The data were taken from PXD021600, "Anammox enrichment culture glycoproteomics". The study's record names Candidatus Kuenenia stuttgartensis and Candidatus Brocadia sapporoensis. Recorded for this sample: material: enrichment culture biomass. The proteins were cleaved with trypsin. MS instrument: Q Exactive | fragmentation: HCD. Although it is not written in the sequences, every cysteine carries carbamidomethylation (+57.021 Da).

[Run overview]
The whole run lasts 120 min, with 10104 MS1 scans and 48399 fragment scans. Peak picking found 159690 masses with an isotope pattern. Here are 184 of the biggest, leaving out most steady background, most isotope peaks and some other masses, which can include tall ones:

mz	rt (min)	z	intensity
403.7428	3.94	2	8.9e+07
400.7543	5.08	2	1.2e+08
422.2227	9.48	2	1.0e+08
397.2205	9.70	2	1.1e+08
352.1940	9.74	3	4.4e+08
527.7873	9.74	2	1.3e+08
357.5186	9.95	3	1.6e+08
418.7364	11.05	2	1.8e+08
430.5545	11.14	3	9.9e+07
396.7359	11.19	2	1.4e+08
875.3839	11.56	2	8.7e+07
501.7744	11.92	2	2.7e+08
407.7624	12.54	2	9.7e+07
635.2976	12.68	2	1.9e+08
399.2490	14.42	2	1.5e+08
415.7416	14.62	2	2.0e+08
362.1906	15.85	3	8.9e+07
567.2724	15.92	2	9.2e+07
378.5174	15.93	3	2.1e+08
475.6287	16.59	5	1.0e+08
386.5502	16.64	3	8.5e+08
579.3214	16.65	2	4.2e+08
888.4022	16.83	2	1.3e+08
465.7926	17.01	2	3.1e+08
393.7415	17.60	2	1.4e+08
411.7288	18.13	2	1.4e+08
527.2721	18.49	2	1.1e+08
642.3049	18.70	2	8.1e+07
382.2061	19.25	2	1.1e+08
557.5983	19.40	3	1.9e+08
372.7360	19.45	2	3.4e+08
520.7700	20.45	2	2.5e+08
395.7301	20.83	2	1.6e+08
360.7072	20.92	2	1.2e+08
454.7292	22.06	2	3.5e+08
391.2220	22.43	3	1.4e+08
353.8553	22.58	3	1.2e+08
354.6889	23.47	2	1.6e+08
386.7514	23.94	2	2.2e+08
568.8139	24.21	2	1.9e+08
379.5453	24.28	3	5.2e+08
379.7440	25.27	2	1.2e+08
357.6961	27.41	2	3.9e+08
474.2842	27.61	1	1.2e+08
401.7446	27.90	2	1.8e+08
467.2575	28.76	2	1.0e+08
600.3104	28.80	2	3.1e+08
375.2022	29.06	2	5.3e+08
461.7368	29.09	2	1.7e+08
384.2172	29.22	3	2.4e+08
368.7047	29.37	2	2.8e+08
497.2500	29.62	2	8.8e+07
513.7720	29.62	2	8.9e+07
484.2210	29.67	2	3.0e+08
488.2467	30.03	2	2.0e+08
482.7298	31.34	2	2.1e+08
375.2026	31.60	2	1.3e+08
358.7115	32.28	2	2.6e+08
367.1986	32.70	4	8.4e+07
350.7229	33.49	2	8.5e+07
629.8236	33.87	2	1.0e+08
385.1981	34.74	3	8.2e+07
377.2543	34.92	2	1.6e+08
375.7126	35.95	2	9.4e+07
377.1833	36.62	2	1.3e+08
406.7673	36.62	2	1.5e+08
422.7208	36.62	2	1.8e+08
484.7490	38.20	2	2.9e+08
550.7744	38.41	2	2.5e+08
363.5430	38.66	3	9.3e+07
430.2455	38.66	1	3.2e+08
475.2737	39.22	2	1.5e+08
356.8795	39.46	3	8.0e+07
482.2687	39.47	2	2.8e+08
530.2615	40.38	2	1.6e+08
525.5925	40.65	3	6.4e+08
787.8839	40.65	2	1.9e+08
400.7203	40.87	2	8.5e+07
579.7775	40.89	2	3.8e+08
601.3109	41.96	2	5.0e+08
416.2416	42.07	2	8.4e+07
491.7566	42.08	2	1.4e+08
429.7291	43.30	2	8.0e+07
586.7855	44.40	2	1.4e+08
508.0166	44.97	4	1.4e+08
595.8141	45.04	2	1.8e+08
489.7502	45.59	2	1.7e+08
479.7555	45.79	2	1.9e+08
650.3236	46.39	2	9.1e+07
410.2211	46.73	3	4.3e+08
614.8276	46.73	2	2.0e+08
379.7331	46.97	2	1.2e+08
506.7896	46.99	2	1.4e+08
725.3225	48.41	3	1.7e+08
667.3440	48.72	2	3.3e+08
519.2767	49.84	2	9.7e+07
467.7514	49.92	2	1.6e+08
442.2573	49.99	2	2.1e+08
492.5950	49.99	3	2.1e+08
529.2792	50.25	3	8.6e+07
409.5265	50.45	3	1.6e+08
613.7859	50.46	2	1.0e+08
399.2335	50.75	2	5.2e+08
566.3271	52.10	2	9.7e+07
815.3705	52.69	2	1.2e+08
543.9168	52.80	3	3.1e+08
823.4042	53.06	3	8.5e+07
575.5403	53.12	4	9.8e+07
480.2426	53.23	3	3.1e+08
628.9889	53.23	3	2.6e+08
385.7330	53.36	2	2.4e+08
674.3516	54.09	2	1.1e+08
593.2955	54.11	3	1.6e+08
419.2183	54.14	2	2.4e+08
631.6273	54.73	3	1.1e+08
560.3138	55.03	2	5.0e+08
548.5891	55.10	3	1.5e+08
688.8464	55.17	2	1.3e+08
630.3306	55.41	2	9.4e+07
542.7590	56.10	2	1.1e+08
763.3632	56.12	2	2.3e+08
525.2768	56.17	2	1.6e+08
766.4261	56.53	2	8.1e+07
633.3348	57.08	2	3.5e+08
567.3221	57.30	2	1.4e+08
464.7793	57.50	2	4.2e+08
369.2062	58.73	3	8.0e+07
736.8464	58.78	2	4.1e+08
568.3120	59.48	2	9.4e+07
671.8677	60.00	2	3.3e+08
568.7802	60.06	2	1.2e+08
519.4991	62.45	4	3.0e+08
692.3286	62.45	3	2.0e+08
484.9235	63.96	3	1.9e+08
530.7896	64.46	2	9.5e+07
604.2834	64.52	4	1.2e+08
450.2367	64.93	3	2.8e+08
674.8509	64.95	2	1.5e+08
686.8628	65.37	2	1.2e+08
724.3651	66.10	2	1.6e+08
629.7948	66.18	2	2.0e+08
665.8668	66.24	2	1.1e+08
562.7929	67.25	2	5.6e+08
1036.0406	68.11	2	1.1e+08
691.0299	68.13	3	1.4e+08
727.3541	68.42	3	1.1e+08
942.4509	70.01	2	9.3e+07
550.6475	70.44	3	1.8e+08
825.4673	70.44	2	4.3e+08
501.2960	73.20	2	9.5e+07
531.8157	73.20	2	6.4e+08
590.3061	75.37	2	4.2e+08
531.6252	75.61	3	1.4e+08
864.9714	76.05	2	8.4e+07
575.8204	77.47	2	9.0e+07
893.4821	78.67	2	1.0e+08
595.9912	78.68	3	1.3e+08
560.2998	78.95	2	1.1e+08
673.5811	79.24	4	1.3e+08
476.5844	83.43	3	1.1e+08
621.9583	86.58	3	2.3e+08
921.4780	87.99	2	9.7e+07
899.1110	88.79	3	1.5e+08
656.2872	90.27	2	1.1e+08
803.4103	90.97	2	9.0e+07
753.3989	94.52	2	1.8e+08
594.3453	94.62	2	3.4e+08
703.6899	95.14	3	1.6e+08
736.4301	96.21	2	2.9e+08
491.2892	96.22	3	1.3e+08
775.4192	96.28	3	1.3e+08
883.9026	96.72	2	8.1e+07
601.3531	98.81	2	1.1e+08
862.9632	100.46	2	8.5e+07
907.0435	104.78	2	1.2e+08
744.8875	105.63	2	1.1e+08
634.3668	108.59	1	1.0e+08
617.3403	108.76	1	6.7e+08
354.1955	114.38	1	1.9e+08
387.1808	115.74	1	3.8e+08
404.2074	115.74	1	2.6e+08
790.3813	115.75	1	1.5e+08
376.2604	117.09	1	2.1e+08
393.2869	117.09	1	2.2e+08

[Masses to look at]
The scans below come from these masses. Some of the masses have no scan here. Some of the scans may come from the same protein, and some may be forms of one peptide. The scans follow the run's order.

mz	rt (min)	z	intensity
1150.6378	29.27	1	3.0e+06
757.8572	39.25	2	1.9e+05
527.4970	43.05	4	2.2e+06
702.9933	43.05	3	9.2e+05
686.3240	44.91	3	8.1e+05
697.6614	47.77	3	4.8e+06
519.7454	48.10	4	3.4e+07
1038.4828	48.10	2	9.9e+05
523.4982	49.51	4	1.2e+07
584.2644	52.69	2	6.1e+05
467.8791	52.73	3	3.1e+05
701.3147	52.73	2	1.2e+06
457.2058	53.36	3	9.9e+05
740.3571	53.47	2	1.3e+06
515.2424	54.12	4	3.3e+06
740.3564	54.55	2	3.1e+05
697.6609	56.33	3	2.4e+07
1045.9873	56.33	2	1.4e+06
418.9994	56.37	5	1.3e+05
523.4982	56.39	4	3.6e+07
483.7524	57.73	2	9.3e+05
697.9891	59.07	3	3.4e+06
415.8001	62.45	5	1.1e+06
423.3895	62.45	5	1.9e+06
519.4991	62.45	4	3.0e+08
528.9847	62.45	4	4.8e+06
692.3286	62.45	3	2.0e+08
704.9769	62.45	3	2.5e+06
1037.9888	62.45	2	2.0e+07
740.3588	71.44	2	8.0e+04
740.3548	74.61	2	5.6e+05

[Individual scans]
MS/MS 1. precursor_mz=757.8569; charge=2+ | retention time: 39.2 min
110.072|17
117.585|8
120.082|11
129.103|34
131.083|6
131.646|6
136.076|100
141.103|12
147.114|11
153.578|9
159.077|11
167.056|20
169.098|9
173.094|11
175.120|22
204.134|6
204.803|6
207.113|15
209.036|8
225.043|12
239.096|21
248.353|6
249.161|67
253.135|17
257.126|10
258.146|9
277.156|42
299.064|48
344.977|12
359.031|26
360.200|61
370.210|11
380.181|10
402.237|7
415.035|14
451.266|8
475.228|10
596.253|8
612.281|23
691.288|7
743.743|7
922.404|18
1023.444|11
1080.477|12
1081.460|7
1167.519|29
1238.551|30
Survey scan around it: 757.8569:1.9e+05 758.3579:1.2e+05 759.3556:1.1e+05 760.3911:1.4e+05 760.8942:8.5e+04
Call: IYASGTYFHDGGAR, 0.99
Matched peaks: Imm-H = 110.07; Imm-F = 120.08; int(AS-CO) = 131.08; Imm-Y = 136.08; int(AS) = 159.08; y1 = 175.12; a2 = 249.16; b2 = 277.16; y4 = 360.20; y7^2 = 380.18; y5 = 475.23; y6 = 612.28; y8 = 922.40; y9 = 1023.44; y10 = 1080.48; y11 = 1167.52; y12 = 1238.55

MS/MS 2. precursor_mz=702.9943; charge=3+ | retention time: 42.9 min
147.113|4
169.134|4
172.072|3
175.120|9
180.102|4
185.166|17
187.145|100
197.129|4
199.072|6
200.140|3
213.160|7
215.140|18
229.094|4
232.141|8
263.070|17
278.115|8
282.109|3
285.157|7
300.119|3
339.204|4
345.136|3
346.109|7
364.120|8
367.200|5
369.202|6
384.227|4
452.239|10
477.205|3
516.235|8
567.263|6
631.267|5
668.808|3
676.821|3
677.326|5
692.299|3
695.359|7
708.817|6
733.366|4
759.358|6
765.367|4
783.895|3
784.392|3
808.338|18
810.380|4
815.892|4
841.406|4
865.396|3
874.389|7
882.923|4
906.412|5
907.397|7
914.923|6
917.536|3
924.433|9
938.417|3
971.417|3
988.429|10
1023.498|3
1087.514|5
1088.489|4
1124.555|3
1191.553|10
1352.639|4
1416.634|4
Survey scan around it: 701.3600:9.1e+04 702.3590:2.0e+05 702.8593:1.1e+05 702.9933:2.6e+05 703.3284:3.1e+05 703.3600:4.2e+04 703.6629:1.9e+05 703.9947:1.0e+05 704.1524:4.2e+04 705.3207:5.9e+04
Call: TLM(ox)DTINNTVNDKDM(ox)HGR, 0.99
Matched peaks: y1 = 175.12; a2 = 187.15; b2-H2O = 197.13; b2 = 215.14; int(NN) = 229.09; y2 = 232.14; int(M(ox)D) = 263.07; int(M(ox)DT-H2O) = 346.11; int(M(ox)DT) = 364.12; y3 = 369.20; y4-CH4SO = 452.24; b4 = 477.21; y4 = 516.24; y5-CH4SO = 567.26; y5 = 631.27; y12-CH4SO^2 = 676.82; y12-CH4SO^2 iso1 = 677.33; y6-CH4SO = 695.36; y12^2 = 708.82; y13-CH4SO^2 = 733.37; y6 = 759.36; y13^2 = 765.37; y14^2 = 815.89; y7 = 874.39; y8-CH4SO = 924.43; b16^2 = 938.42; y8-NH3 = 971.42; y8 = 988.43; y9-CH4SO = 1023.50; y9 = 1087.51; y10-CH4SO = 1124.56; y12-CH4SO = 1352.64; y12 = 1416.63

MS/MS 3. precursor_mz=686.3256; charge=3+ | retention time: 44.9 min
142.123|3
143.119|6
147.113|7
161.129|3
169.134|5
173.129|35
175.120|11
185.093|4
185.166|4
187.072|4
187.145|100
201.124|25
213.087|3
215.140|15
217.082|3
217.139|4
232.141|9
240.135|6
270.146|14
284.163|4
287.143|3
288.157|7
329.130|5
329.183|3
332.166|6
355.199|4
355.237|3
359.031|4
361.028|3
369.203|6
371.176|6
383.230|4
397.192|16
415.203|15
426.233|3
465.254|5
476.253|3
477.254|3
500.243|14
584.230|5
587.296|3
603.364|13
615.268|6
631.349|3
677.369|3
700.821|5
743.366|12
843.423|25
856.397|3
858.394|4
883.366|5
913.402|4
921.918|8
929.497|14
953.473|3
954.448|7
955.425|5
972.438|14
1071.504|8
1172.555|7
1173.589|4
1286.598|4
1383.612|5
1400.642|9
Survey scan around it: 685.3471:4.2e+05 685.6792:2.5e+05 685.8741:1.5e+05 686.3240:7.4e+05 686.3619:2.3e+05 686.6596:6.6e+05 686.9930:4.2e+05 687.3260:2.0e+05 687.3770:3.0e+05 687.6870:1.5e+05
Against scan 2, this peptide measures about 50.01 Da lighter. The peaks in common include that scan's b2, y1, y2 and y3.
Call: TLMD(-h2o)TINNTVNDKDMHGR, 0.80; else TLMDT(-h2o)INNTVNDKDMHGR, 0.05
Localization is not certain.
Matched peaks for the leading candidate: int(TV-CO) = 173.13; y1 = 175.12; a2 = 187.15; int(TV) = 201.12; b2 = 215.14; y2 = 232.14; int(TIN) = 329.18; y3 = 369.20; y4 = 500.24; y5 = 615.27; y12^2 = 700.82; y6 = 743.37; y15^2 = 856.40; y7 = 858.39; y16^2 = 921.92; y8 = 972.44; y9 = 1071.50; y10 = 1172.56; y11 = 1286.60; y12-NH3 = 1383.61; y12 = 1400.64

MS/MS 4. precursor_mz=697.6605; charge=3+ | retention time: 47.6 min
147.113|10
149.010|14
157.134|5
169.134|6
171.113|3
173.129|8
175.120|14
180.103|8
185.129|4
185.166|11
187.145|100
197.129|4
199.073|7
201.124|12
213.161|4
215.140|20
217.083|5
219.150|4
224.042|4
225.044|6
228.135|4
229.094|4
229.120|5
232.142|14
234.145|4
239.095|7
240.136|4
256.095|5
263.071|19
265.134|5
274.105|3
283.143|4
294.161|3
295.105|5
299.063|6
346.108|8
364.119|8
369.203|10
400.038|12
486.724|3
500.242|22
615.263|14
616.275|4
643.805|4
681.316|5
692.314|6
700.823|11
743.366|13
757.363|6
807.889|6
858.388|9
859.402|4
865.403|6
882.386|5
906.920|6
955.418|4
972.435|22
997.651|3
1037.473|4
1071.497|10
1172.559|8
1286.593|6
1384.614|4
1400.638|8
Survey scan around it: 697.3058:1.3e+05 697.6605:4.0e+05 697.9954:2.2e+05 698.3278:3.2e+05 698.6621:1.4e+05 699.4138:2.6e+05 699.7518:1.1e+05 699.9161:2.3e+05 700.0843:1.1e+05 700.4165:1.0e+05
Against scan 2, the neutral mass is about 16.00 Da lighter. The peaks in common include that scan's b2, y1, y2 and y3. Shifted by that mass: scan 2's y4 to 500.24, y5 to 615.26, y6 to 743.37, y7 to 858.39, y8 to 972.44.
Call: TLM(ox)DTINNTVNDKDMHGR, 0.99
Matched peaks: int(TV-CO) = 173.13; y1 = 175.12; a2 = 187.15; b2-H2O = 197.13; int(DT-H2O) = 199.07; int(TV) = 201.12; b2 = 215.14; int(DT) = 217.08; int(IN) = 228.14; int(NN) = 229.09; y2 = 232.14; int(M(ox)D) = 263.07; int(M(ox)DT-H2O) = 346.11; int(M(ox)DT) = 364.12; y3 = 369.20; y8^2 = 486.72; y4 = 500.24; y5 = 615.26; y11^2 = 643.81; y12-NH3^2 = 692.31; y12^2 = 700.82; y6 = 743.37; y13^2 = 757.36; y14^2 = 807.89; y7 = 858.39; y15^2 = 865.40; y8-NH3 = 955.42; y8 = 972.44; y9 = 1071.50; y10 = 1172.56; y11 = 1286.59; y12 = 1400.64

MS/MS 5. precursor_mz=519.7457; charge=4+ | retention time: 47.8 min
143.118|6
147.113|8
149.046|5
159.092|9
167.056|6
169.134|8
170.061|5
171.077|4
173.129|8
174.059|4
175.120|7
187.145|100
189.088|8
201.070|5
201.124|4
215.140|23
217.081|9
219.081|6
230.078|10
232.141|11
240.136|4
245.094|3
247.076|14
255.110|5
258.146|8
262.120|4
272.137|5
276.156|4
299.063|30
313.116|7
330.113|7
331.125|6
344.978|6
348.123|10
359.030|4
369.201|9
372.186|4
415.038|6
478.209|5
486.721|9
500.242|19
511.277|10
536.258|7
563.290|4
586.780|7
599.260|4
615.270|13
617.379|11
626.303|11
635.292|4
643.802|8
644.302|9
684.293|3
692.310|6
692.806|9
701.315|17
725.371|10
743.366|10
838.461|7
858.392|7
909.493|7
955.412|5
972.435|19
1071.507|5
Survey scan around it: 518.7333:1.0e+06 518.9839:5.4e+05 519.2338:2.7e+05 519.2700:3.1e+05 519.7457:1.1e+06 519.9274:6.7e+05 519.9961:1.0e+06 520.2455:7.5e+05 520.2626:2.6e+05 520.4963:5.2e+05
Against scan 4, this peptide measures about 15.01 Da lighter. Shared peaks include scan 4's y4, y5, y6, y7, y8, y8^2, y9 and y11^2.
Call: TLMDTIN(deam)NTVNDKDMHGR, 0.75; else TLMDTINN(deam)TVNDKDMHGR, 0.20
Localization is not certain.
Matched peaks for the leading candidate: int(TV-CO) = 173.13; y1 = 175.12; a2 = 187.15; int(DT-CO) = 189.09; int(TV) = 201.12; b2 = 215.14; int(DT) = 217.08; int(MD-CO) = 219.08; int(N(deam)N) = 230.08; y2 = 232.14; int(MD) = 247.08; int(N(deam)NT-H2O) = 313.12; int(MDT-H2O) = 330.11; int(N(deam)NT) = 331.13; int(MDT) = 348.12; y3 = 369.20; y6^2 = 372.19; y8-NH3^2 = 478.21; y8^2 = 486.72; y4 = 500.24; y9^2 = 536.26; y10^2 = 586.78; y5 = 615.27; y11-NH3^2 = 635.29; y11^2 = 643.80; y11^2 iso1 = 644.30; y12-H2O^2 = 692.31; y12-NH3^2 = 692.81; y12^2 = 701.32; y6 = 743.37; y7 = 858.39; y8-NH3 = 955.41; y8 = 972.44; y9 = 1071.51

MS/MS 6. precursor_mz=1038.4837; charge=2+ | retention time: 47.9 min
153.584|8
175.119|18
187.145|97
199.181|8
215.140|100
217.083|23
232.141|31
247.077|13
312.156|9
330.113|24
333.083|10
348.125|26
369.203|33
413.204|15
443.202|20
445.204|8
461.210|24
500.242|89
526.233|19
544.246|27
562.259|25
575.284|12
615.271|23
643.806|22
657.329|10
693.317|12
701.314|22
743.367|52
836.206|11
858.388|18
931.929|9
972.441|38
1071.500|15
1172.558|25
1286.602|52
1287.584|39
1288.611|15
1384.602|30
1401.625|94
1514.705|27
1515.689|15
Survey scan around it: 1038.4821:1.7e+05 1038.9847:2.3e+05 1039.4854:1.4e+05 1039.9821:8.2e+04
Against scan 4, the neutral mass is about 15.01 Da lighter. Shared peaks include that scan's y5, y6, y7, y8, y9, y10, y11 and y11^2.
Call: TLMDTIN(deam)NTVNDKDMHGR, 0.80; else TLMDTINN(deam)TVNDKDMHGR, 0.10
Matched peaks for the leading candidate: y1 = 175.12; a2 = 187.15; b2 = 215.14; int(DT) = 217.08; y2 = 232.14; int(MD) = 247.08; int(MDT-H2O) = 330.11; int(MDT) = 348.13; y3 = 369.20; b4-H2O = 443.20; b4 = 461.21; y4 = 500.24; b5-H2O = 544.25; b5 = 562.26; y5 = 615.27; y11^2 = 643.81; b6-H2O = 657.33; y12^2 = 701.31; y6 = 743.37; y7 = 858.39; y8 = 972.44; y9 = 1071.50; y10 = 1172.56; y11 = 1286.60; y12-NH3 = 1384.60; y12 = 1401.63; y13 = 1514.71

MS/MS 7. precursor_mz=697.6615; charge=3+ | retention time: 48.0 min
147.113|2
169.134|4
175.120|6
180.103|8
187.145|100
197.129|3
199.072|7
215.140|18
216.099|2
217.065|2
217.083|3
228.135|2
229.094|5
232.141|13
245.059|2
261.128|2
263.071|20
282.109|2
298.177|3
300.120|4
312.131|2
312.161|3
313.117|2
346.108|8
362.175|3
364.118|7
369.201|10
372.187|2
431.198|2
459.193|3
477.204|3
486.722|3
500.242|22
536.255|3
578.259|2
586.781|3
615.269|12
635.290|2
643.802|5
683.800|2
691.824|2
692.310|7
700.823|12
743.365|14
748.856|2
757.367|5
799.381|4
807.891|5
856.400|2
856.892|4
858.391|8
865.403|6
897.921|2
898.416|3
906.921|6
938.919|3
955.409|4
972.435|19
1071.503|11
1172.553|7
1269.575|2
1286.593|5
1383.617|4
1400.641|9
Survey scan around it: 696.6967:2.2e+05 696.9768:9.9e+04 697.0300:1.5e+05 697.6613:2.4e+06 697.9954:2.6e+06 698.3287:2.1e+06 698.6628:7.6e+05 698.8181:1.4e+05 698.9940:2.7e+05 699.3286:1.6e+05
The same precursor as scan 4 and at about the same time. Shared peaks include scan 4's y10, y11, y11^2, y12, y12^2, y13^2, y14^2 and y15^2.
Call: TLM(ox)DTINNTVNDKDMHGR, 0.99
Matched peaks: y1 = 175.12; a2 = 187.15; b2-H2O = 197.13; int(DT-H2O) = 199.07; b2 = 215.14; int(NT) = 216.10; int(DT) = 217.08; int(IN) = 228.14; int(NN) = 229.09; y2 = 232.14; int(LM(ox)) = 261.13; int(M(ox)D) = 263.07; b3-CH4SO = 298.18; int(M(ox)DT-H2O) = 346.11; b3 = 362.18; int(M(ox)DT) = 364.12; y3 = 369.20; y6^2 = 372.19; b4-H2O = 459.19; b4 = 477.20; y8^2 = 486.72; y4 = 500.24; y9^2 = 536.26; y10^2 = 586.78; y5 = 615.27; y11-NH3^2 = 635.29; y11^2 = 643.80; y12-H2O^2 = 691.82; y12-NH3^2 = 692.31; y12^2 = 700.82; y6 = 743.37; y13-NH3^2 = 748.86; y13^2 = 757.37; y14-NH3^2 = 799.38; y14^2 = 807.89; y15-H2O^2 = 856.40; y15-NH3^2 = 856.89; y7 = 858.39; y15^2 = 865.40; y16-CH4SO^2 = 906.92; y16^2 = 938.92; y8-NH3 = 955.41; y8 = 972.44; y9 = 1071.50; y10 = 1172.55; y11-NH3 = 1269.58; y11 = 1286.59; y12-NH3 = 1383.62; y12 = 1400.64

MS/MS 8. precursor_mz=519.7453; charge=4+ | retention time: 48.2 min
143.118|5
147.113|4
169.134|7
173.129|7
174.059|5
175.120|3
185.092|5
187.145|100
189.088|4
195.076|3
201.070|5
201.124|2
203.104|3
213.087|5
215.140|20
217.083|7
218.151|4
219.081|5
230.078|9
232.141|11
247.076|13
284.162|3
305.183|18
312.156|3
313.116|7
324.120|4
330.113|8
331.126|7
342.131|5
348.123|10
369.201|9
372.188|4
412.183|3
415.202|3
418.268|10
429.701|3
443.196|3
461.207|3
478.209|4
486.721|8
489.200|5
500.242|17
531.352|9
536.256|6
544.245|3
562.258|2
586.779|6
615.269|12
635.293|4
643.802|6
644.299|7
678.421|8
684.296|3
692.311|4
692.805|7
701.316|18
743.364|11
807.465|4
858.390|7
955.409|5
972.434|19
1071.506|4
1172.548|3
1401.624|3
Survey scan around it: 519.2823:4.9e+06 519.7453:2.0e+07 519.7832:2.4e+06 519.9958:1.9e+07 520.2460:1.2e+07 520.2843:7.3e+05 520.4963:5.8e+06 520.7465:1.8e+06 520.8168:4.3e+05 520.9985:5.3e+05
Against scan 4, this peptide measures about 15.01 Da lighter. Recurring here: scan 4's y5, y6, y7, y8, y8^2, y9, y10 and y11^2.
Call: TLMDTIN(deam)NTVNDKDMHGR, 0.65; else TLMDTINN(deam)TVNDKDMHGR, 0.30
Localization is not certain.
Matched peaks for the leading candidate: int(TV-CO) = 173.13; y1 = 175.12; a2 = 187.15; int(DT-CO) = 189.09; int(TV) = 201.12; b2 = 215.14; int(DT) = 217.08; int(MD-CO) = 219.08; int(N(deam)N) = 230.08; y2 = 232.14; int(MD) = 247.08; int(N(deam)NT-H2O) = 313.12; int(MDT-H2O) = 330.11; int(N(deam)NT) = 331.13; int(MDT) = 348.12; y3 = 369.20; y6^2 = 372.19; y7^2 = 429.70; b4-H2O = 443.20; b4 = 461.21; y8-NH3^2 = 478.21; y8^2 = 486.72; y4 = 500.24; y9^2 = 536.26; b5-H2O = 544.25; b5 = 562.26; y10^2 = 586.78; y5 = 615.27; y11-NH3^2 = 635.29; y11^2 = 643.80; y11^2 iso1 = 644.30; y12-H2O^2 = 692.31; y12-NH3^2 = 692.81; y12^2 = 701.32; y6 = 743.36; y7 = 858.39; y8-NH3 = 955.41; y8 = 972.43; y9 = 1071.51; y10 = 1172.55; y12 = 1401.62

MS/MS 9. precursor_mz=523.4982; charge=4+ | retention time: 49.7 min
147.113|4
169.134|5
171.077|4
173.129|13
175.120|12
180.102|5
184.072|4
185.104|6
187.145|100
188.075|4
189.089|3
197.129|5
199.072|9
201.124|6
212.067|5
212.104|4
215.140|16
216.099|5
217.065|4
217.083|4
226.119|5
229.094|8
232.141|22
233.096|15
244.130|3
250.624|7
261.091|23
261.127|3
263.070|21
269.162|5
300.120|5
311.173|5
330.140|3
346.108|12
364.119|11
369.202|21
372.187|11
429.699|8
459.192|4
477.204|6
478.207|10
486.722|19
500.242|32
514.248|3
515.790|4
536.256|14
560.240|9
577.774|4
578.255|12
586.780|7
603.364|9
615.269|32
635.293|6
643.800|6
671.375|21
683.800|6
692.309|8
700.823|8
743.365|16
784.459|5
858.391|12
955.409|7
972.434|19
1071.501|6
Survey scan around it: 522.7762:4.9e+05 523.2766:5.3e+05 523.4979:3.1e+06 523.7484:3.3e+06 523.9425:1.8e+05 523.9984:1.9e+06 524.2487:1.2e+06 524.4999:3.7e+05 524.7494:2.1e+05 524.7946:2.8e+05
The same neutral mass as scan 7, in a different charge state, but 2 min later. The peaks in common include that scan's y7, y8, y8^2, y9, y9^2, y10^2, y11^2 and y12^2.
Call: TLM(ox)DTINNTVNDKDMHGR, 0.99
Matched peaks: int(TV-CO) = 173.13; y1 = 175.12; y3^2 = 185.10; a2 = 187.15; int(DT-CO) = 189.09; b2-H2O = 197.13; int(DT-H2O) = 199.07; int(TV) = 201.12; b2 = 215.14; int(NT) = 216.10; int(DT) = 217.08; int(NN) = 229.09; y2 = 232.14; int(DK) = 244.13; y4^2 = 250.62; int(LM(ox)) = 261.13; int(M(ox)D) = 263.07; int(NNT) = 330.14; int(M(ox)DT-H2O) = 346.11; int(M(ox)DT) = 364.12; y3 = 369.20; y6^2 = 372.19; y7^2 = 429.70; b4-H2O = 459.19; b4 = 477.20; y8-NH3^2 = 478.21; y8^2 = 486.72; y4 = 500.24; y9^2 = 536.26; b5-H2O = 560.24; y10-H2O^2 = 577.77; b5 = 578.26; y10^2 = 586.78; y5 = 615.27; y11-NH3^2 = 635.29; y11^2 = 643.80; y12-NH3^2 = 692.31; y12^2 = 700.82; y6 = 743.37; y7 = 858.39; y8-NH3 = 955.41; y8 = 972.43; y9 = 1071.50

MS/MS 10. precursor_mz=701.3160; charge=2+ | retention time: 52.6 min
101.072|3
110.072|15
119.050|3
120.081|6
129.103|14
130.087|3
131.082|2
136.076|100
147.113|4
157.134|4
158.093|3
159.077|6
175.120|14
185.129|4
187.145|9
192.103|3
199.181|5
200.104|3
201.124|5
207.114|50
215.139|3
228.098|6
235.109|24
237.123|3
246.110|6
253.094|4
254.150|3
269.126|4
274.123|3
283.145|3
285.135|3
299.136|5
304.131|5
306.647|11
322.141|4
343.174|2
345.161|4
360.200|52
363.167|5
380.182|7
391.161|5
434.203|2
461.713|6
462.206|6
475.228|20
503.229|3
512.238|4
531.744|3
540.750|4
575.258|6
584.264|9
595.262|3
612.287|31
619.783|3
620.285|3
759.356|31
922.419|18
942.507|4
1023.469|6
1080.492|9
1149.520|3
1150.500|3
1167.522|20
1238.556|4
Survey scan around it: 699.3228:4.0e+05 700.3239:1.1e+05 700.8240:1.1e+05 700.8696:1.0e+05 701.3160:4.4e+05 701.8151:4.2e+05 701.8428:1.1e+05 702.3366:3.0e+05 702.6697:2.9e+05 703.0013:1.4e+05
Relative to scan 1, this peptide measures about 113.08 Da lighter. Shared peaks include scan 1's y4, y5, y6, y7^2, y8, y10, y11 and y12.
Call: YASGTYFHDGGAR, 0.99
Matched peaks: Imm-H = 110.07; Imm-F = 120.08; int(AS-CO) = 131.08; Imm-Y = 136.08; y1-NH3 = 158.09; int(AS) = 159.08; y1 = 175.12; a2 = 207.11; int(SGT-H2O) = 228.10; b2 = 235.11; int(SGT) = 246.11; int(HD) = 253.09; int(FH) = 285.14; b3-H2O = 304.13; y6^2 = 306.65; b3 = 322.14; y4-NH3 = 343.17; y4 = 360.20; y7^2 = 380.18; y8^2 = 461.71; y5 = 475.23; y9-H2O^2 = 503.23; y9^2 = 512.24; y10-H2O^2 = 531.74; y10^2 = 540.75; y11-H2O^2 = 575.26; y11^2 = 584.26; y6-NH3 = 595.26; y6 = 612.29; y12^2 = 619.78; y12^2 iso1 = 620.29; y7 = 759.36; y8 = 922.42; y9 = 1023.47; y10 = 1080.49; y11-H2O = 1149.52; y11-NH3 = 1150.50; y11 = 1167.52; y12 = 1238.56

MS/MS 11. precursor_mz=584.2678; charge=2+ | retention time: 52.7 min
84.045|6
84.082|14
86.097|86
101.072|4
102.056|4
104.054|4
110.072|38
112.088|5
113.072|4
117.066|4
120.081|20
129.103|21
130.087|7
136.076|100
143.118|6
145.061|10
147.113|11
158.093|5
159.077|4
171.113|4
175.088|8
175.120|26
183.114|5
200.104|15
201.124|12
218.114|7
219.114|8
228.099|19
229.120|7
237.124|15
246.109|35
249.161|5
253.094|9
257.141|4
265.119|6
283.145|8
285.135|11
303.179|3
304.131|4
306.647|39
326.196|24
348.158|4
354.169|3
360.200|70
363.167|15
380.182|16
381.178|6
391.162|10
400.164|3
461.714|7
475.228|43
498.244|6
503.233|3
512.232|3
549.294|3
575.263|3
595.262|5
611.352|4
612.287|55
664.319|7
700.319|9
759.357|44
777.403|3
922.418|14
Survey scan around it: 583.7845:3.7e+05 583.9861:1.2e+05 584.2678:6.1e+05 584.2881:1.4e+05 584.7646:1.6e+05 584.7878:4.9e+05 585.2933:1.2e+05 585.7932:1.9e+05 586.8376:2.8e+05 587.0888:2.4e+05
Against scan 10, this peptide measures about 234.10 Da lighter. The peaks in common include scan 10's y4, y5, y6, y6^2, y7, y7^2, y8 and y8^2.
Call: SGTYFHDGGAR, 0.99
Matched peaks: Imm-H = 110.07; Imm-R-NH3 = 112.09; a2 = 117.07; Imm-F = 120.08; Imm-Y = 136.08; b2 = 145.06; y1-NH3 = 158.09; int(GT) = 159.08; y1 = 175.12; a3 = 218.11; b3-H2O = 228.10; int(TY-CO) = 237.12; b3 = 246.11; int(HD) = 253.09; int(FH-CO) = 257.14; int(TY) = 265.12; int(FH) = 285.14; y3 = 303.18; y6^2 = 306.65; y4 = 360.20; y7^2 = 380.18; b4-H2O = 391.16; int(FHD) = 400.16; y8^2 = 461.71; y5 = 475.23; y9-H2O^2 = 503.23; precursor-H2O^2 = 575.26; y6-NH3 = 595.26; y6 = 612.29; y7 = 759.36; y8 = 922.42

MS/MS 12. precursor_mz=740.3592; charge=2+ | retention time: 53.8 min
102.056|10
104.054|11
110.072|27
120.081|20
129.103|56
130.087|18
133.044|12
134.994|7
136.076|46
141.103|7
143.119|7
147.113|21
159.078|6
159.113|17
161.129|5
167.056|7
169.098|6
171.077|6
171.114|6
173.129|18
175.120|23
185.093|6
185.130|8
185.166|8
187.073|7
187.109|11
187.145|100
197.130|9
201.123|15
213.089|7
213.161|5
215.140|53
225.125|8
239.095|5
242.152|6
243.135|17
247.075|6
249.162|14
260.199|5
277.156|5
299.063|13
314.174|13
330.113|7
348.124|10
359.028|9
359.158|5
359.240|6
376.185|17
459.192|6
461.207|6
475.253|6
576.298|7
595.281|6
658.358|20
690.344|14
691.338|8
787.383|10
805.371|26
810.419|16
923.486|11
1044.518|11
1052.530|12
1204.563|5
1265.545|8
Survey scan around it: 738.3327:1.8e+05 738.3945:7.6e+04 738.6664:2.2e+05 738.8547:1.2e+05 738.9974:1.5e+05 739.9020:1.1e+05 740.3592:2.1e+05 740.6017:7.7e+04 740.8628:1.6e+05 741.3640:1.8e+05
Call: TLMDTIN(deam)NTVNDK, 0.90; else TLMDTINN(deam)TVNDK, 0.10
Localization is not certain.
Matched peaks for the leading candidate: Imm-M = 104.05; y1-H2O = 129.10; y1-NH3 = 130.09; y1 = 147.11; a2 = 187.15; b2-H2O = 197.13; b2 = 215.14; int(MDT-H2O) = 330.11; int(MDT) = 348.12; y3-NH3 = 359.16; y3 = 376.19; b4 = 461.21; y4 = 475.25; y5 = 576.30; y6 = 690.34; y7 = 805.37

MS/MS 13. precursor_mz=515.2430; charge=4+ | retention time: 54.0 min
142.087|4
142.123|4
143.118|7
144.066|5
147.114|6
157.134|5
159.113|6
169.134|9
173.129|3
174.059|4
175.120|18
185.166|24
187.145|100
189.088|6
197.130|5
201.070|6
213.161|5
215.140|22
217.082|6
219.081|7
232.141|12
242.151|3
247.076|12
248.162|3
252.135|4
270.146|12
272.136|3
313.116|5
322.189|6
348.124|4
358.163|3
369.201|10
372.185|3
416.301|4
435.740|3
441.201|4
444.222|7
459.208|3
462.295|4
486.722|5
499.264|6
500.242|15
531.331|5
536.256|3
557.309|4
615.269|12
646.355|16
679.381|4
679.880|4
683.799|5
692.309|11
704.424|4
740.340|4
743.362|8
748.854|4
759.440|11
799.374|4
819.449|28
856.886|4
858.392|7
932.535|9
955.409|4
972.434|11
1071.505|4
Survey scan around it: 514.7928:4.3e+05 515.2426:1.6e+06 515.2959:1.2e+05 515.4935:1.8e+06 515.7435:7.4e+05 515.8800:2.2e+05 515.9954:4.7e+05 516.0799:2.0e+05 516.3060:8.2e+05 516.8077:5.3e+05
Call: TLMDTIN(-nh3)NTVNDKDMHGR, 0.35; else TLMDTINN(-nh3)TVNDKDMHGR, 0.35
Localization is not certain.
Matched peaks for the leading candidate: y1 = 175.12; a2 = 187.15; int(DT-CO) = 189.09; b2-H2O = 197.13; b2 = 215.14; int(DT) = 217.08; int(MD-CO) = 219.08; y2 = 232.14; int(MD) = 247.08; int(N(-nh3)NT) = 313.12; int(MDT) = 348.12; y3 = 369.20; y6^2 = 372.19; y8^2 = 486.72; y4 = 500.24; y9^2 = 536.26; y5 = 615.27; y12-NH3^2 = 683.80; y12^2 = 692.31; y13-NH3^2 = 740.34; y6 = 743.36; y13^2 = 748.85; y14^2 = 799.37; y15^2 = 856.89; y7 = 858.39; y8-NH3 = 955.41; y8 = 972.43; y9 = 1071.51

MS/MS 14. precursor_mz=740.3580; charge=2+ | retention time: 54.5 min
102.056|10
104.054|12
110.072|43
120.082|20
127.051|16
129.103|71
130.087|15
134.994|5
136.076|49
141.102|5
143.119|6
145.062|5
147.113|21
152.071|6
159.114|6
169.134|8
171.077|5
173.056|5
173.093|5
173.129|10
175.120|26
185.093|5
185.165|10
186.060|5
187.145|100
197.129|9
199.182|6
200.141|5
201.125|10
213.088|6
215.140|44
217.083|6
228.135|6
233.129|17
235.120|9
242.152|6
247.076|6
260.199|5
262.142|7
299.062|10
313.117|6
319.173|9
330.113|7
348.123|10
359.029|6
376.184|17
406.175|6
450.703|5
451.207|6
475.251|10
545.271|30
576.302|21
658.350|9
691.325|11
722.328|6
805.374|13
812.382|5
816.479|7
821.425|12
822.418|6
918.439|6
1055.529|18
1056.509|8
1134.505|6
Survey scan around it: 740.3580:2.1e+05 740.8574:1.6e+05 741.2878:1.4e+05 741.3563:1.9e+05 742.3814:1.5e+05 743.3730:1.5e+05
Same precursor as scan 12. A modification may sit on another residue here, which would move the fragments between the two sites. Shared peaks include scan 12's b2, y1, y3, y4, y5 and y7.
Call: TLMDTINN(deam)TVNDK, 0.90; else TLMDTIN(deam)NTVNDK, 0.05
Localization is not certain.
Matched peaks for the leading candidate: Imm-M = 104.05; y1-H2O = 129.10; y1-NH3 = 130.09; y1 = 147.11; a2 = 187.15; b2-H2O = 197.13; b2 = 215.14; y2 = 262.14; int(MDT-H2O) = 330.11; int(MDT) = 348.12; y3 = 376.18; y4 = 475.25; y5 = 576.30; y6 = 691.33; y7 = 805.37; y8 = 918.44

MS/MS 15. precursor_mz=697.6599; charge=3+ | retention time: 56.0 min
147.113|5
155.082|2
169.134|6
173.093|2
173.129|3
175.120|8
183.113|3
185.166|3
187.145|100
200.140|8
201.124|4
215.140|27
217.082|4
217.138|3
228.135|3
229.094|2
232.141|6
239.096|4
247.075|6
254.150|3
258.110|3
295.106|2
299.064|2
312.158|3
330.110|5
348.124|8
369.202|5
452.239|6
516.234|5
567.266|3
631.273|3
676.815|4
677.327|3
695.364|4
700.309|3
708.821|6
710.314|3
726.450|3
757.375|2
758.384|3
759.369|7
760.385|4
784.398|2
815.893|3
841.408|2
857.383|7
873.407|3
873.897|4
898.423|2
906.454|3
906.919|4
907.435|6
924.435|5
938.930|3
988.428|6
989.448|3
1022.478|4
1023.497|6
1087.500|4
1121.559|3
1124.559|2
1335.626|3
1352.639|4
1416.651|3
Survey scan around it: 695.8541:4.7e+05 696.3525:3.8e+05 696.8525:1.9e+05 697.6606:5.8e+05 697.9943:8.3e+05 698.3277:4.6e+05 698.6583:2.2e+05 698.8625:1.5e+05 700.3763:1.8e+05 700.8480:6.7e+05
Same precursor as scan 4, but 8 min later. A modification may sit on another residue here, which would move the fragments between the two sites. Recurring here: scan 4's b2, y1, y2 and y3.
Call: TLMDTINNTVNDKDM(ox)HGR, 0.99
Matched peaks: int(TV-CO) = 173.13; y1 = 175.12; int(TV-H2O) = 183.11; a2 = 187.15; int(IN-CO) = 200.14; int(TV) = 201.12; b2 = 215.14; int(DT) = 217.08; int(IN) = 228.14; int(NN) = 229.09; y2 = 232.14; int(MD) = 247.08; int(MDT) = 348.12; y3 = 369.20; y4-CH4SO = 452.24; y4 = 516.23; y5-CH4SO = 567.27; y5 = 631.27; y6-CH4SO = 695.36; y12-NH3^2 = 700.31; y12^2 = 708.82; y6 = 759.37; y14^2 = 815.89; y15-CH4SO^2 = 841.41; y15^2 = 873.41; y16-CH4SO^2 = 906.92; y8-CH4SO = 924.44; y16^2 = 938.93; y8 = 988.43; y9-CH4SO = 1023.50; y9 = 1087.50; y12-CH4SO = 1352.64; y12 = 1416.65

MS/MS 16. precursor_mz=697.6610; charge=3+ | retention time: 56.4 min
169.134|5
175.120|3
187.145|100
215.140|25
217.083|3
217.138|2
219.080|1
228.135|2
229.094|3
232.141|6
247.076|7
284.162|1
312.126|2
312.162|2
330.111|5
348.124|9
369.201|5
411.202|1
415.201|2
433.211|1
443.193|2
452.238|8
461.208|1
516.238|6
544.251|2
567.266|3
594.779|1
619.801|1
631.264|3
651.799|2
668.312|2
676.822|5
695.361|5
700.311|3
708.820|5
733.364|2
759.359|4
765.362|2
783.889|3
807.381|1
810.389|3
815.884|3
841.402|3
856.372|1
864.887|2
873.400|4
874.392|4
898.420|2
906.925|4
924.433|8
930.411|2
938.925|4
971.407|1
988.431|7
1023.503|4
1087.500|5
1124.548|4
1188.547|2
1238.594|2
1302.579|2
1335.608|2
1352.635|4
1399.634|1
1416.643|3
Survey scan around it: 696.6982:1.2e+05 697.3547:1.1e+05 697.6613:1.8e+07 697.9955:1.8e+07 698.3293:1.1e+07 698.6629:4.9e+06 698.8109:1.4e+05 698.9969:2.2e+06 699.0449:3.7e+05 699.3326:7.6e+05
The same precursor as scan 4, but 9 min later. A modification may sit on another residue here, which would move the fragments between the two sites. The peaks in common include that scan's b2, y1, y2 and y3.
Call: TLMDTINNTVNDKDM(ox)HGR, 0.99
Matched peaks: y1 = 175.12; a2 = 187.15; b2 = 215.14; int(DT) = 217.08; int(MD-CO) = 219.08; int(IN) = 228.14; int(NN) = 229.09; y2 = 232.14; int(MD) = 247.08; int(MDT-H2O) = 330.11; int(MDT) = 348.12; y3 = 369.20; a4 = 433.21; b4-H2O = 443.19; y4-CH4SO = 452.24; b4 = 461.21; y4 = 516.24; y9^2 = 544.25; y5-CH4SO = 567.27; y10^2 = 594.78; y11-CH4SO^2 = 619.80; y5 = 631.26; y11^2 = 651.80; y12-CH4SO^2 = 676.82; y6-CH4SO = 695.36; y12-NH3^2 = 700.31; y12^2 = 708.82; y13-CH4SO^2 = 733.36; y6 = 759.36; y13^2 = 765.36; y14-CH4SO^2 = 783.89; y14-NH3^2 = 807.38; y7-CH4SO = 810.39; y14^2 = 815.88; y15-CH4SO^2 = 841.40; y7-H2O = 856.37; y15-NH3^2 = 864.89; y15^2 = 873.40; y7 = 874.39; y16-CH4SO^2 = 906.93; y8-CH4SO = 924.43; y16^2 = 938.93; y8-NH3 = 971.41; y8 = 988.43; y9-CH4SO = 1023.50; y9 = 1087.50; y10-CH4SO = 1124.55; y10 = 1188.55; y11-CH4SO = 1238.59; y11 = 1302.58; y12-CH4SO = 1352.64; y12 = 1416.64

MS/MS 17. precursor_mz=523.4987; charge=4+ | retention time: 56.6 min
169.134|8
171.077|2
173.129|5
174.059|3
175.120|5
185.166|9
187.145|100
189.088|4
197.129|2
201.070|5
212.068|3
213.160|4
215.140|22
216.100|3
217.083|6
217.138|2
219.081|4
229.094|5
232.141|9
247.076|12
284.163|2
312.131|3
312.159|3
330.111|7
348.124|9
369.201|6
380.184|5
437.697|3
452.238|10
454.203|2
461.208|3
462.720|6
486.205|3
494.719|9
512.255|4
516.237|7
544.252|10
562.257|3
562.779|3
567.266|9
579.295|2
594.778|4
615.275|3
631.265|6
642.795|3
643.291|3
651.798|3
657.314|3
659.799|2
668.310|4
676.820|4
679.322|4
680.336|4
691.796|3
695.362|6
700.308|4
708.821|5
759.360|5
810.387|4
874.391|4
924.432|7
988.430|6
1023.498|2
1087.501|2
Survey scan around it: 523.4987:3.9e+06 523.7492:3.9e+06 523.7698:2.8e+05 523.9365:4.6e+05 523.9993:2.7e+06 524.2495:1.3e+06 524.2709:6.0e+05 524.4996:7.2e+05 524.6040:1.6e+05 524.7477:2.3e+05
Same precursor as scan 9, but 7 min later. A modification may sit on another residue here, which would move the fragments between the two sites. Shared peaks include scan 9's b2, y1, y2 and y3.
Call: TLMDTINNTVNDKDM(ox)HGR, 0.99
Matched peaks: y1 = 175.12; a2 = 187.15; int(DT-CO) = 189.09; b2-H2O = 197.13; b2 = 215.14; int(NT) = 216.10; int(DT) = 217.08; int(MD-CO) = 219.08; int(NN) = 229.09; y2 = 232.14; int(MD) = 247.08; int(MDT-H2O) = 330.11; int(MDT) = 348.12; y3 = 369.20; y6^2 = 380.18; y7^2 = 437.70; y4-CH4SO = 452.24; b4 = 461.21; y8-CH4SO^2 = 462.72; y8-NH3^2 = 486.21; y8^2 = 494.72; y9-CH4SO^2 = 512.26; y4 = 516.24; y9^2 = 544.25; b5 = 562.26; y10-CH4SO^2 = 562.78; y5-CH4SO = 567.27; y10^2 = 594.78; y5 = 631.27; y11-H2O^2 = 642.80; y11-NH3^2 = 643.29; y11^2 = 651.80; y12-CH4SO^2 = 676.82; y6-CH4SO = 695.36; y12-NH3^2 = 700.31; y12^2 = 708.82; y6 = 759.36; y7-CH4SO = 810.39; y7 = 874.39; y8-CH4SO = 924.43; y8 = 988.43; y9-CH4SO = 1023.50; y9 = 1087.50

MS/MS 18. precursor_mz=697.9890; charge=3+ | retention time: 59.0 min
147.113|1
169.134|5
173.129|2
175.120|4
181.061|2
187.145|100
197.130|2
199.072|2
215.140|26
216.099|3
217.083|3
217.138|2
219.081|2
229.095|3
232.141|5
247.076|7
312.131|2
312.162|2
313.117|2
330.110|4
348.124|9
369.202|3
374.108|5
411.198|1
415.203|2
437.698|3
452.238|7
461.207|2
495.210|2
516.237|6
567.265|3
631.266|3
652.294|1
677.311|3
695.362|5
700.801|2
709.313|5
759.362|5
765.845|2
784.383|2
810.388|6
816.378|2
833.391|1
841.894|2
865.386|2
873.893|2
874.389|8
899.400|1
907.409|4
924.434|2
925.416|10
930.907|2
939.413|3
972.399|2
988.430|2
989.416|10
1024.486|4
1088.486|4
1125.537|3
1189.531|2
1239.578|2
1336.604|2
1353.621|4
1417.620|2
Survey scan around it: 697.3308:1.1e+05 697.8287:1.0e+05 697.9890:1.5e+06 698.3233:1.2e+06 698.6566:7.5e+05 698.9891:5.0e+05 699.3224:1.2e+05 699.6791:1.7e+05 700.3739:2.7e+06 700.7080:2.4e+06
Relative to scan 17, this peptide measures about 0.98 Da heavier. Recurring here: that scan's y1, y2, y3, y4, y5, y6, y7 and y7^2. Moved by the same mass, divided by the ion's charge: scan 17's y8 to 989.42, y8^2 to 495.21, y9 to 1088.49, y11^2 to 652.29, y12^2 to 709.31.
Call: TLMDTINNTVN(deam)DKDM(ox)HGR, 0.98
Matched peaks: y1 = 175.12; a2 = 187.15; b2-H2O = 197.13; int(DT-H2O) = 199.07; b2 = 215.14; int(NT) = 216.10; int(DT) = 217.08; int(MD-CO) = 219.08; int(NN) = 229.10; y2 = 232.14; int(MD) = 247.08; int(MDT) = 348.12; y3 = 369.20; y7^2 = 437.70; y4-CH4SO = 452.24; b4 = 461.21; y8^2 = 495.21; y4 = 516.24; y5-CH4SO = 567.27; y5 = 631.27; y11^2 = 652.29; y12-CH4SO^2 = 677.31; y6-CH4SO = 695.36; y12-NH3^2 = 700.80; y12^2 = 709.31; y6 = 759.36; y14-CH4SO^2 = 784.38; y7-CH4SO = 810.39; y14^2 = 816.38; y15-CH4SO^2 = 841.89; y15-NH3^2 = 865.39; y15^2 = 873.89; y7 = 874.39; y16-CH4SO^2 = 907.41; y8-CH4SO = 925.42; b16^2 = 930.91; y16^2 = 939.41; y8 = 989.42; y9-CH4SO = 1024.49; y9 = 1088.49; y10-CH4SO = 1125.54; y10 = 1189.53; y11-CH4SO = 1239.58; y12-CH4SO = 1353.62; y12 = 1417.62

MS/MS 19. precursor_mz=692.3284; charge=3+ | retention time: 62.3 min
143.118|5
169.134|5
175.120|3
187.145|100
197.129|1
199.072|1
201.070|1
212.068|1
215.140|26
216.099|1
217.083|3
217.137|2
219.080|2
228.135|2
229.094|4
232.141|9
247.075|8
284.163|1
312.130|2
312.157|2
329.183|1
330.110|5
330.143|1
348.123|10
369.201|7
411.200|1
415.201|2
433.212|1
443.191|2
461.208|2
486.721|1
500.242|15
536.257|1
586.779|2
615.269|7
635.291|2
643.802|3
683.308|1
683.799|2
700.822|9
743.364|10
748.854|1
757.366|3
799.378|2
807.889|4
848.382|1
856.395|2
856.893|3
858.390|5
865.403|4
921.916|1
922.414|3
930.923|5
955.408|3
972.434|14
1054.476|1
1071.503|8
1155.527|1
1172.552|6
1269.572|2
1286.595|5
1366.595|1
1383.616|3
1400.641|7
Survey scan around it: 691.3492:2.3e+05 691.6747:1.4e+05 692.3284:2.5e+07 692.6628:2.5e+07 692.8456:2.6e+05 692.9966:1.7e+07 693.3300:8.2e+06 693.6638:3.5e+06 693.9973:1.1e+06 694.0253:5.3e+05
Relative to scan 15, this peptide measures about 15.99 Da lighter. The peaks in common include that scan's b2, y1, y2 and y3. Moved by the same mass: that scan's y4 to 500.24, y5 to 615.27, y6 to 743.36, y8 to 972.43, y9 to 1071.50.
Call: TLMDTINNTVNDKDMHGR, 0.99
Matched peaks: y1 = 175.12; a2 = 187.15; b2-H2O = 197.13; int(DT-H2O) = 199.07; b2 = 215.14; int(NT) = 216.10; int(DT) = 217.08; int(MD-CO) = 219.08; int(IN) = 228.14; int(NN) = 229.09; y2 = 232.14; int(MD) = 247.08; int(NNT-H2O) = 312.13; int(TIN) = 329.18; int(MDT-H2O) = 330.11; int(NNT) = 330.14; int(MDT) = 348.12; y3 = 369.20; a4 = 433.21; b4 = 461.21; y8^2 = 486.72; y4 = 500.24; y9^2 = 536.26; y10^2 = 586.78; y5 = 615.27; y11-NH3^2 = 635.29; y11^2 = 643.80; y12^2 = 700.82; y6 = 743.36; y13-NH3^2 = 748.85; y13^2 = 757.37; y14-NH3^2 = 799.38; y14^2 = 807.89; y15-H2O^2 = 856.40; y15-NH3^2 = 856.89; y7 = 858.39; y15^2 = 865.40; y16-H2O^2 = 921.92; b16^2 = 922.41; y16^2 = 930.92; y8-NH3 = 955.41; y8 = 972.43; y9-NH3 = 1054.48; y9 = 1071.50; y10-NH3 = 1155.53; y10 = 1172.55; y11-NH3 = 1269.57; y11 = 1286.60; y12-NH3 = 1383.62; y12 = 1400.64

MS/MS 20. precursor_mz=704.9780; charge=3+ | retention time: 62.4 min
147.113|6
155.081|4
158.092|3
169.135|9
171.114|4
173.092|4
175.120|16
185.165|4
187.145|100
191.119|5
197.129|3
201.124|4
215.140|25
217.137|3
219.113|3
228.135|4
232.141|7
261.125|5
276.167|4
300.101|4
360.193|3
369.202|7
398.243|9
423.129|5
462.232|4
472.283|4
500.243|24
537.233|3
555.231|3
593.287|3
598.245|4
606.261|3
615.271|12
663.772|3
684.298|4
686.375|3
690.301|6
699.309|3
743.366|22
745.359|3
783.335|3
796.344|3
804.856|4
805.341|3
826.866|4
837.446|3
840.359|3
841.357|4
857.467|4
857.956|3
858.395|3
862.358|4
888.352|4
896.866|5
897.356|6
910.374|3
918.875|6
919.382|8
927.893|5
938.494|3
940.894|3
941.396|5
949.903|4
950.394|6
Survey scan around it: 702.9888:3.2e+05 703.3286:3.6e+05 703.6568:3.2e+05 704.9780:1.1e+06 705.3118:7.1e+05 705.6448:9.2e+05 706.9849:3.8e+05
Compared with scan 19, this peptide measures about 37.95 Da heavier. Recurring here: that scan's b2, y1, y2, y3, y4, y5 and y6. Shifted by that mass, divided by the ion's charge: that scan's b16^2 to 941.40, y9^2 to 555.23, y14^2 to 826.87, y16^2 to 949.90.
Call: TLMDTINNTVNDKDMHGR and a calcium ion in place of two protons (+37.947 Da), position not fixed by the fragments, 0.90
Matched peaks: y1-NH3 = 158.09; y1 = 175.12; a2 = 187.15; b2-H2O = 197.13; int(TV) = 201.12; b2 = 215.14; int(IN) = 228.14; y2 = 232.14; y3 = 369.20; y4 = 500.24; y9^2 = 555.23; y5-NH3 = 598.25; y5 = 615.27; precursor-NH3^3 = 699.31; y6 = 743.37; y14^2 = 826.87; y16-H2O^2 = 940.89; b16^2 = 941.40; y16^2 = 949.90

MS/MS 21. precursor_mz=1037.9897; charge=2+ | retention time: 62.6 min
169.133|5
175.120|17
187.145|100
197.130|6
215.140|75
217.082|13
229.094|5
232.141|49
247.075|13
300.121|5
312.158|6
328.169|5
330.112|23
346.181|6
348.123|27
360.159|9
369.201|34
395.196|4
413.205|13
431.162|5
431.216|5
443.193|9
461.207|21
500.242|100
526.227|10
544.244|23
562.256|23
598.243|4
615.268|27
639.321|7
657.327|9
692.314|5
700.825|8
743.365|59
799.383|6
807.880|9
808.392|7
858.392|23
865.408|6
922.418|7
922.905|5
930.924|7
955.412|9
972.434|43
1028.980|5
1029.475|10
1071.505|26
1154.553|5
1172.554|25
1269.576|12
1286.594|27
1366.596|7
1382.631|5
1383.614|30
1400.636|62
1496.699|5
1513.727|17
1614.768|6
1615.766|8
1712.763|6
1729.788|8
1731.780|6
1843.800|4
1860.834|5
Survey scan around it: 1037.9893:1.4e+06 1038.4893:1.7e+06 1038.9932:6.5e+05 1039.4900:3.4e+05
The same neutral mass as scan 19, in a different charge state and at about the same time. Recurring here: that scan's y8, y9, y10, y11, y12, y12^2, y15^2 and y16^2.
Call: TLMDTINNTVNDKDMHGR, 0.99
Matched peaks: y1 = 175.12; a2 = 187.15; b2-H2O = 197.13; b2 = 215.14; int(DT) = 217.08; int(NN) = 229.09; y2 = 232.14; int(MD) = 247.08; b3-H2O = 328.17; int(MDT-H2O) = 330.11; b3 = 346.18; int(MDT) = 348.12; int(LMD) = 360.16; y3 = 369.20; b4-H2O = 443.19; b4 = 461.21; y4 = 500.24; b5-H2O = 544.24; b5 = 562.26; y5-NH3 = 598.24; y5 = 615.27; b6-H2O = 657.33; y12-NH3^2 = 692.31; y12^2 = 700.83; y6 = 743.37; y14-NH3^2 = 799.38; y7 = 858.39; y15^2 = 865.41; b16^2 = 922.42; y16^2 = 930.92; y8-NH3 = 955.41; y8 = 972.43; precursor-H2O^2 = 1028.98; precursor-NH3^2 = 1029.48; y9 = 1071.51; y10 = 1172.55; y11-NH3 = 1269.58; y11 = 1286.59; y12-H2O = 1382.63; y12-NH3 = 1383.61; y12 = 1400.64; y13-NH3 = 1496.70; y13 = 1513.73; y14 = 1614.77; y14 iso1 = 1615.77; y15-NH3 = 1712.76; y15 = 1729.79; y16 = 1860.83

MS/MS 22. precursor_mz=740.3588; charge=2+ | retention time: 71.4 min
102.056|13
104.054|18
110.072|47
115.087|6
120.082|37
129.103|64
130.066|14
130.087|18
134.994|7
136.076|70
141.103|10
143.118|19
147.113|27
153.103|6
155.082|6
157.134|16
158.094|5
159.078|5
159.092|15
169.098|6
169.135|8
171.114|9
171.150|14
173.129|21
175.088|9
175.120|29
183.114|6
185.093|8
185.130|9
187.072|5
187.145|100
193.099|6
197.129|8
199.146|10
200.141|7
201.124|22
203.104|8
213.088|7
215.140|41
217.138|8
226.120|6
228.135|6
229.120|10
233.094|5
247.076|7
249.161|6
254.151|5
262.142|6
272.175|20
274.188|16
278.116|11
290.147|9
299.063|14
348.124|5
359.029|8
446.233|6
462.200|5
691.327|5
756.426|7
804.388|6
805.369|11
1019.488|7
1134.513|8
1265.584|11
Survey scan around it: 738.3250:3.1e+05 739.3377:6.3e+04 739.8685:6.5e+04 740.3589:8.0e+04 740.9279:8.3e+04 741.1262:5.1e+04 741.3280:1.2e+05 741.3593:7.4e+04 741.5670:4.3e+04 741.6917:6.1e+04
The same precursor as scan 12, but 18 min later. A modification may sit on another residue here, which would move the fragments between the two sites. Shared peaks include that scan's b2, y1 and y7.
Call: TLMDTINN(deam)TVNDK, 0.60; else TLMDTINNTVN(deam)DK, 0.35
Localization is not certain.
Matched peaks for the leading candidate: Imm-M = 104.05; y1-H2O = 129.10; y1-NH3 = 130.09; y1 = 147.11; a2 = 187.15; b2-H2O = 197.13; b2 = 215.14; y2 = 262.14; int(MDT) = 348.12; y6 = 691.33; y7 = 805.37; y9 = 1019.49; y10 = 1134.51; y11 = 1265.58

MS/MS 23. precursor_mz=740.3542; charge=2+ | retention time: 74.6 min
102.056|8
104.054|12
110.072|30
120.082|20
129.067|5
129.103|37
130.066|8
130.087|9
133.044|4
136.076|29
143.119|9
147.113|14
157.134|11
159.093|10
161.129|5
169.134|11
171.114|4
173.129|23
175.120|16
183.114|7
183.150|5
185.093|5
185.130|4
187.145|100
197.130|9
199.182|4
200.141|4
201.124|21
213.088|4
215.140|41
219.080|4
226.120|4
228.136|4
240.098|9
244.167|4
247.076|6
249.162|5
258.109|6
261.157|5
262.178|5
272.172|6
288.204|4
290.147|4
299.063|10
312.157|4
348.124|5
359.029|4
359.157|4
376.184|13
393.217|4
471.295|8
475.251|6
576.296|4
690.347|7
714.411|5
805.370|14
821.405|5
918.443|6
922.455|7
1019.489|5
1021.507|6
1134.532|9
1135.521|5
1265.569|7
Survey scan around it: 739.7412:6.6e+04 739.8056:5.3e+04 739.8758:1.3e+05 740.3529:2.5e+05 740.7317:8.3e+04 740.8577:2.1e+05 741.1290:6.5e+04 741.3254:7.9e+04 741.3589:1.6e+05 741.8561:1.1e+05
Same precursor as scan 14, but 20 min later. A modification may sit on another residue here, which would move the fragments between the two sites. The peaks in common include scan 14's b2, y1, y3, y4, y5, y7 and y8.
Call: TLMDTIN(deam)NTVNDK, 0.90; else TLMDTINN(deam)TVNDK, 0.10
Localization is not certain.
Matched peaks for the leading candidate: Imm-M = 104.05; y1-H2O = 129.10; y1-NH3 = 130.09; y1 = 147.11; a2 = 187.15; b2-H2O = 197.13; b2 = 215.14; int(MDT) = 348.12; y3-NH3 = 359.16; y3 = 376.18; y4 = 475.25; y5 = 576.30; y6 = 690.35; y7 = 805.37; y8 = 918.44; y9 = 1019.49; y10 = 1134.53; y11 = 1265.57

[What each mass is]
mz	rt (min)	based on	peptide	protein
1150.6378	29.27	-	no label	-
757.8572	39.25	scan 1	IYASGTYFHDGGAR	kuste2860
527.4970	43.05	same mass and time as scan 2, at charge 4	TLM(ox)DTINNTVNDKDM(ox)HGR	kuste2860
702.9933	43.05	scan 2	TLM(ox)DTINNTVNDKDM(ox)HGR	kuste2860
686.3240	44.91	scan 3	TLMD(-h2o)TINNTVNDKDMHGR (site uncertain)	kuste2860
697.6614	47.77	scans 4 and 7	TLM(ox)DTINNTVNDKDMHGR	kuste2860
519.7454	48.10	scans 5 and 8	TLMDTIN(deam)NTVNDKDMHGR (site uncertain)	kuste2860
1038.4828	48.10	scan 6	TLMDTIN(deam)NTVNDKDMHGR (uncertain)	kuste2860
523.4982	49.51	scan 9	TLM(ox)DTINNTVNDKDMHGR	kuste2860
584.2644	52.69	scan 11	SGTYFHDGGAR	kuste2860
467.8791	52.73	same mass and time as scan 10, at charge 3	YASGTYFHDGGAR	kuste2860
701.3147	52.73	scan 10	YASGTYFHDGGAR	kuste2860
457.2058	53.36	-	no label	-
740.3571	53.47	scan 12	TLMDTIN(deam)NTVNDK (site uncertain)	kuste2860
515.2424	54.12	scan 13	TLMDTIN(-nh3)NTVNDKDMHGR (only a guess)	kuste2860, if the peptide is right
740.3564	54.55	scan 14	TLMDTINN(deam)TVNDK (site uncertain)	kuste2860
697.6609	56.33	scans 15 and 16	TLMDTINNTVNDKDM(ox)HGR	kuste2860
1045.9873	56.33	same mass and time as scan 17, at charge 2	TLMDTINNTVNDKDM(ox)HGR	kuste2860
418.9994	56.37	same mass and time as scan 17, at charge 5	TLMDTINNTVNDKDM(ox)HGR	kuste2860
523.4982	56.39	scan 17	TLMDTINNTVNDKDM(ox)HGR	kuste2860
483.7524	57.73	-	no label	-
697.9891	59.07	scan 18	TLMDTINNTVN(deam)DKDM(ox)HGR	kuste2860
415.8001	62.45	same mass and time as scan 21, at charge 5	TLMDTINNTVNDKDMHGR	kuste2860
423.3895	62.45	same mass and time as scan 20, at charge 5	TLMDTINNTVNDKDMHGR + a calcium ion in place of two protons (+37.947 Da) (site open)	kuste2860
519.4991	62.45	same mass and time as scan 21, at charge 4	TLMDTINNTVNDKDMHGR	kuste2860
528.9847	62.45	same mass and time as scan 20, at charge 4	TLMDTINNTVNDKDMHGR plus a calcium ion in place of two protons (+37.947 Da), site not determined	kuste2860
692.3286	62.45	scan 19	TLMDTINNTVNDKDMHGR	kuste2860
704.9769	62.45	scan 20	TLMDTINNTVNDKDMHGR with a calcium ion in place of two protons (+37.947 Da) (unlocalised)	kuste2860
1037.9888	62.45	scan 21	TLMDTINNTVNDKDMHGR	kuste2860
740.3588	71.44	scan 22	TLMDTINN(deam)TVNDK (site uncertain)	kuste2860
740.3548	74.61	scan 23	TLMDTIN(deam)NTVNDK (site uncertain)	kuste2860

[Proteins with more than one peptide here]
- Scans 1, 2, 3, 4, 5, 6, 7, 8, 9, 10, 11, 12, 14, 15, 16, 17, 18, 19, 20, 21, 22 and 23: 5 peptides of Hydrazine synthase subunit gamma (kuste2860, Q1Q0T3, Kuenenia stuttgartiensis). These scans cover residues 303-334 of its 353 residues. Scan 13 may belong here too.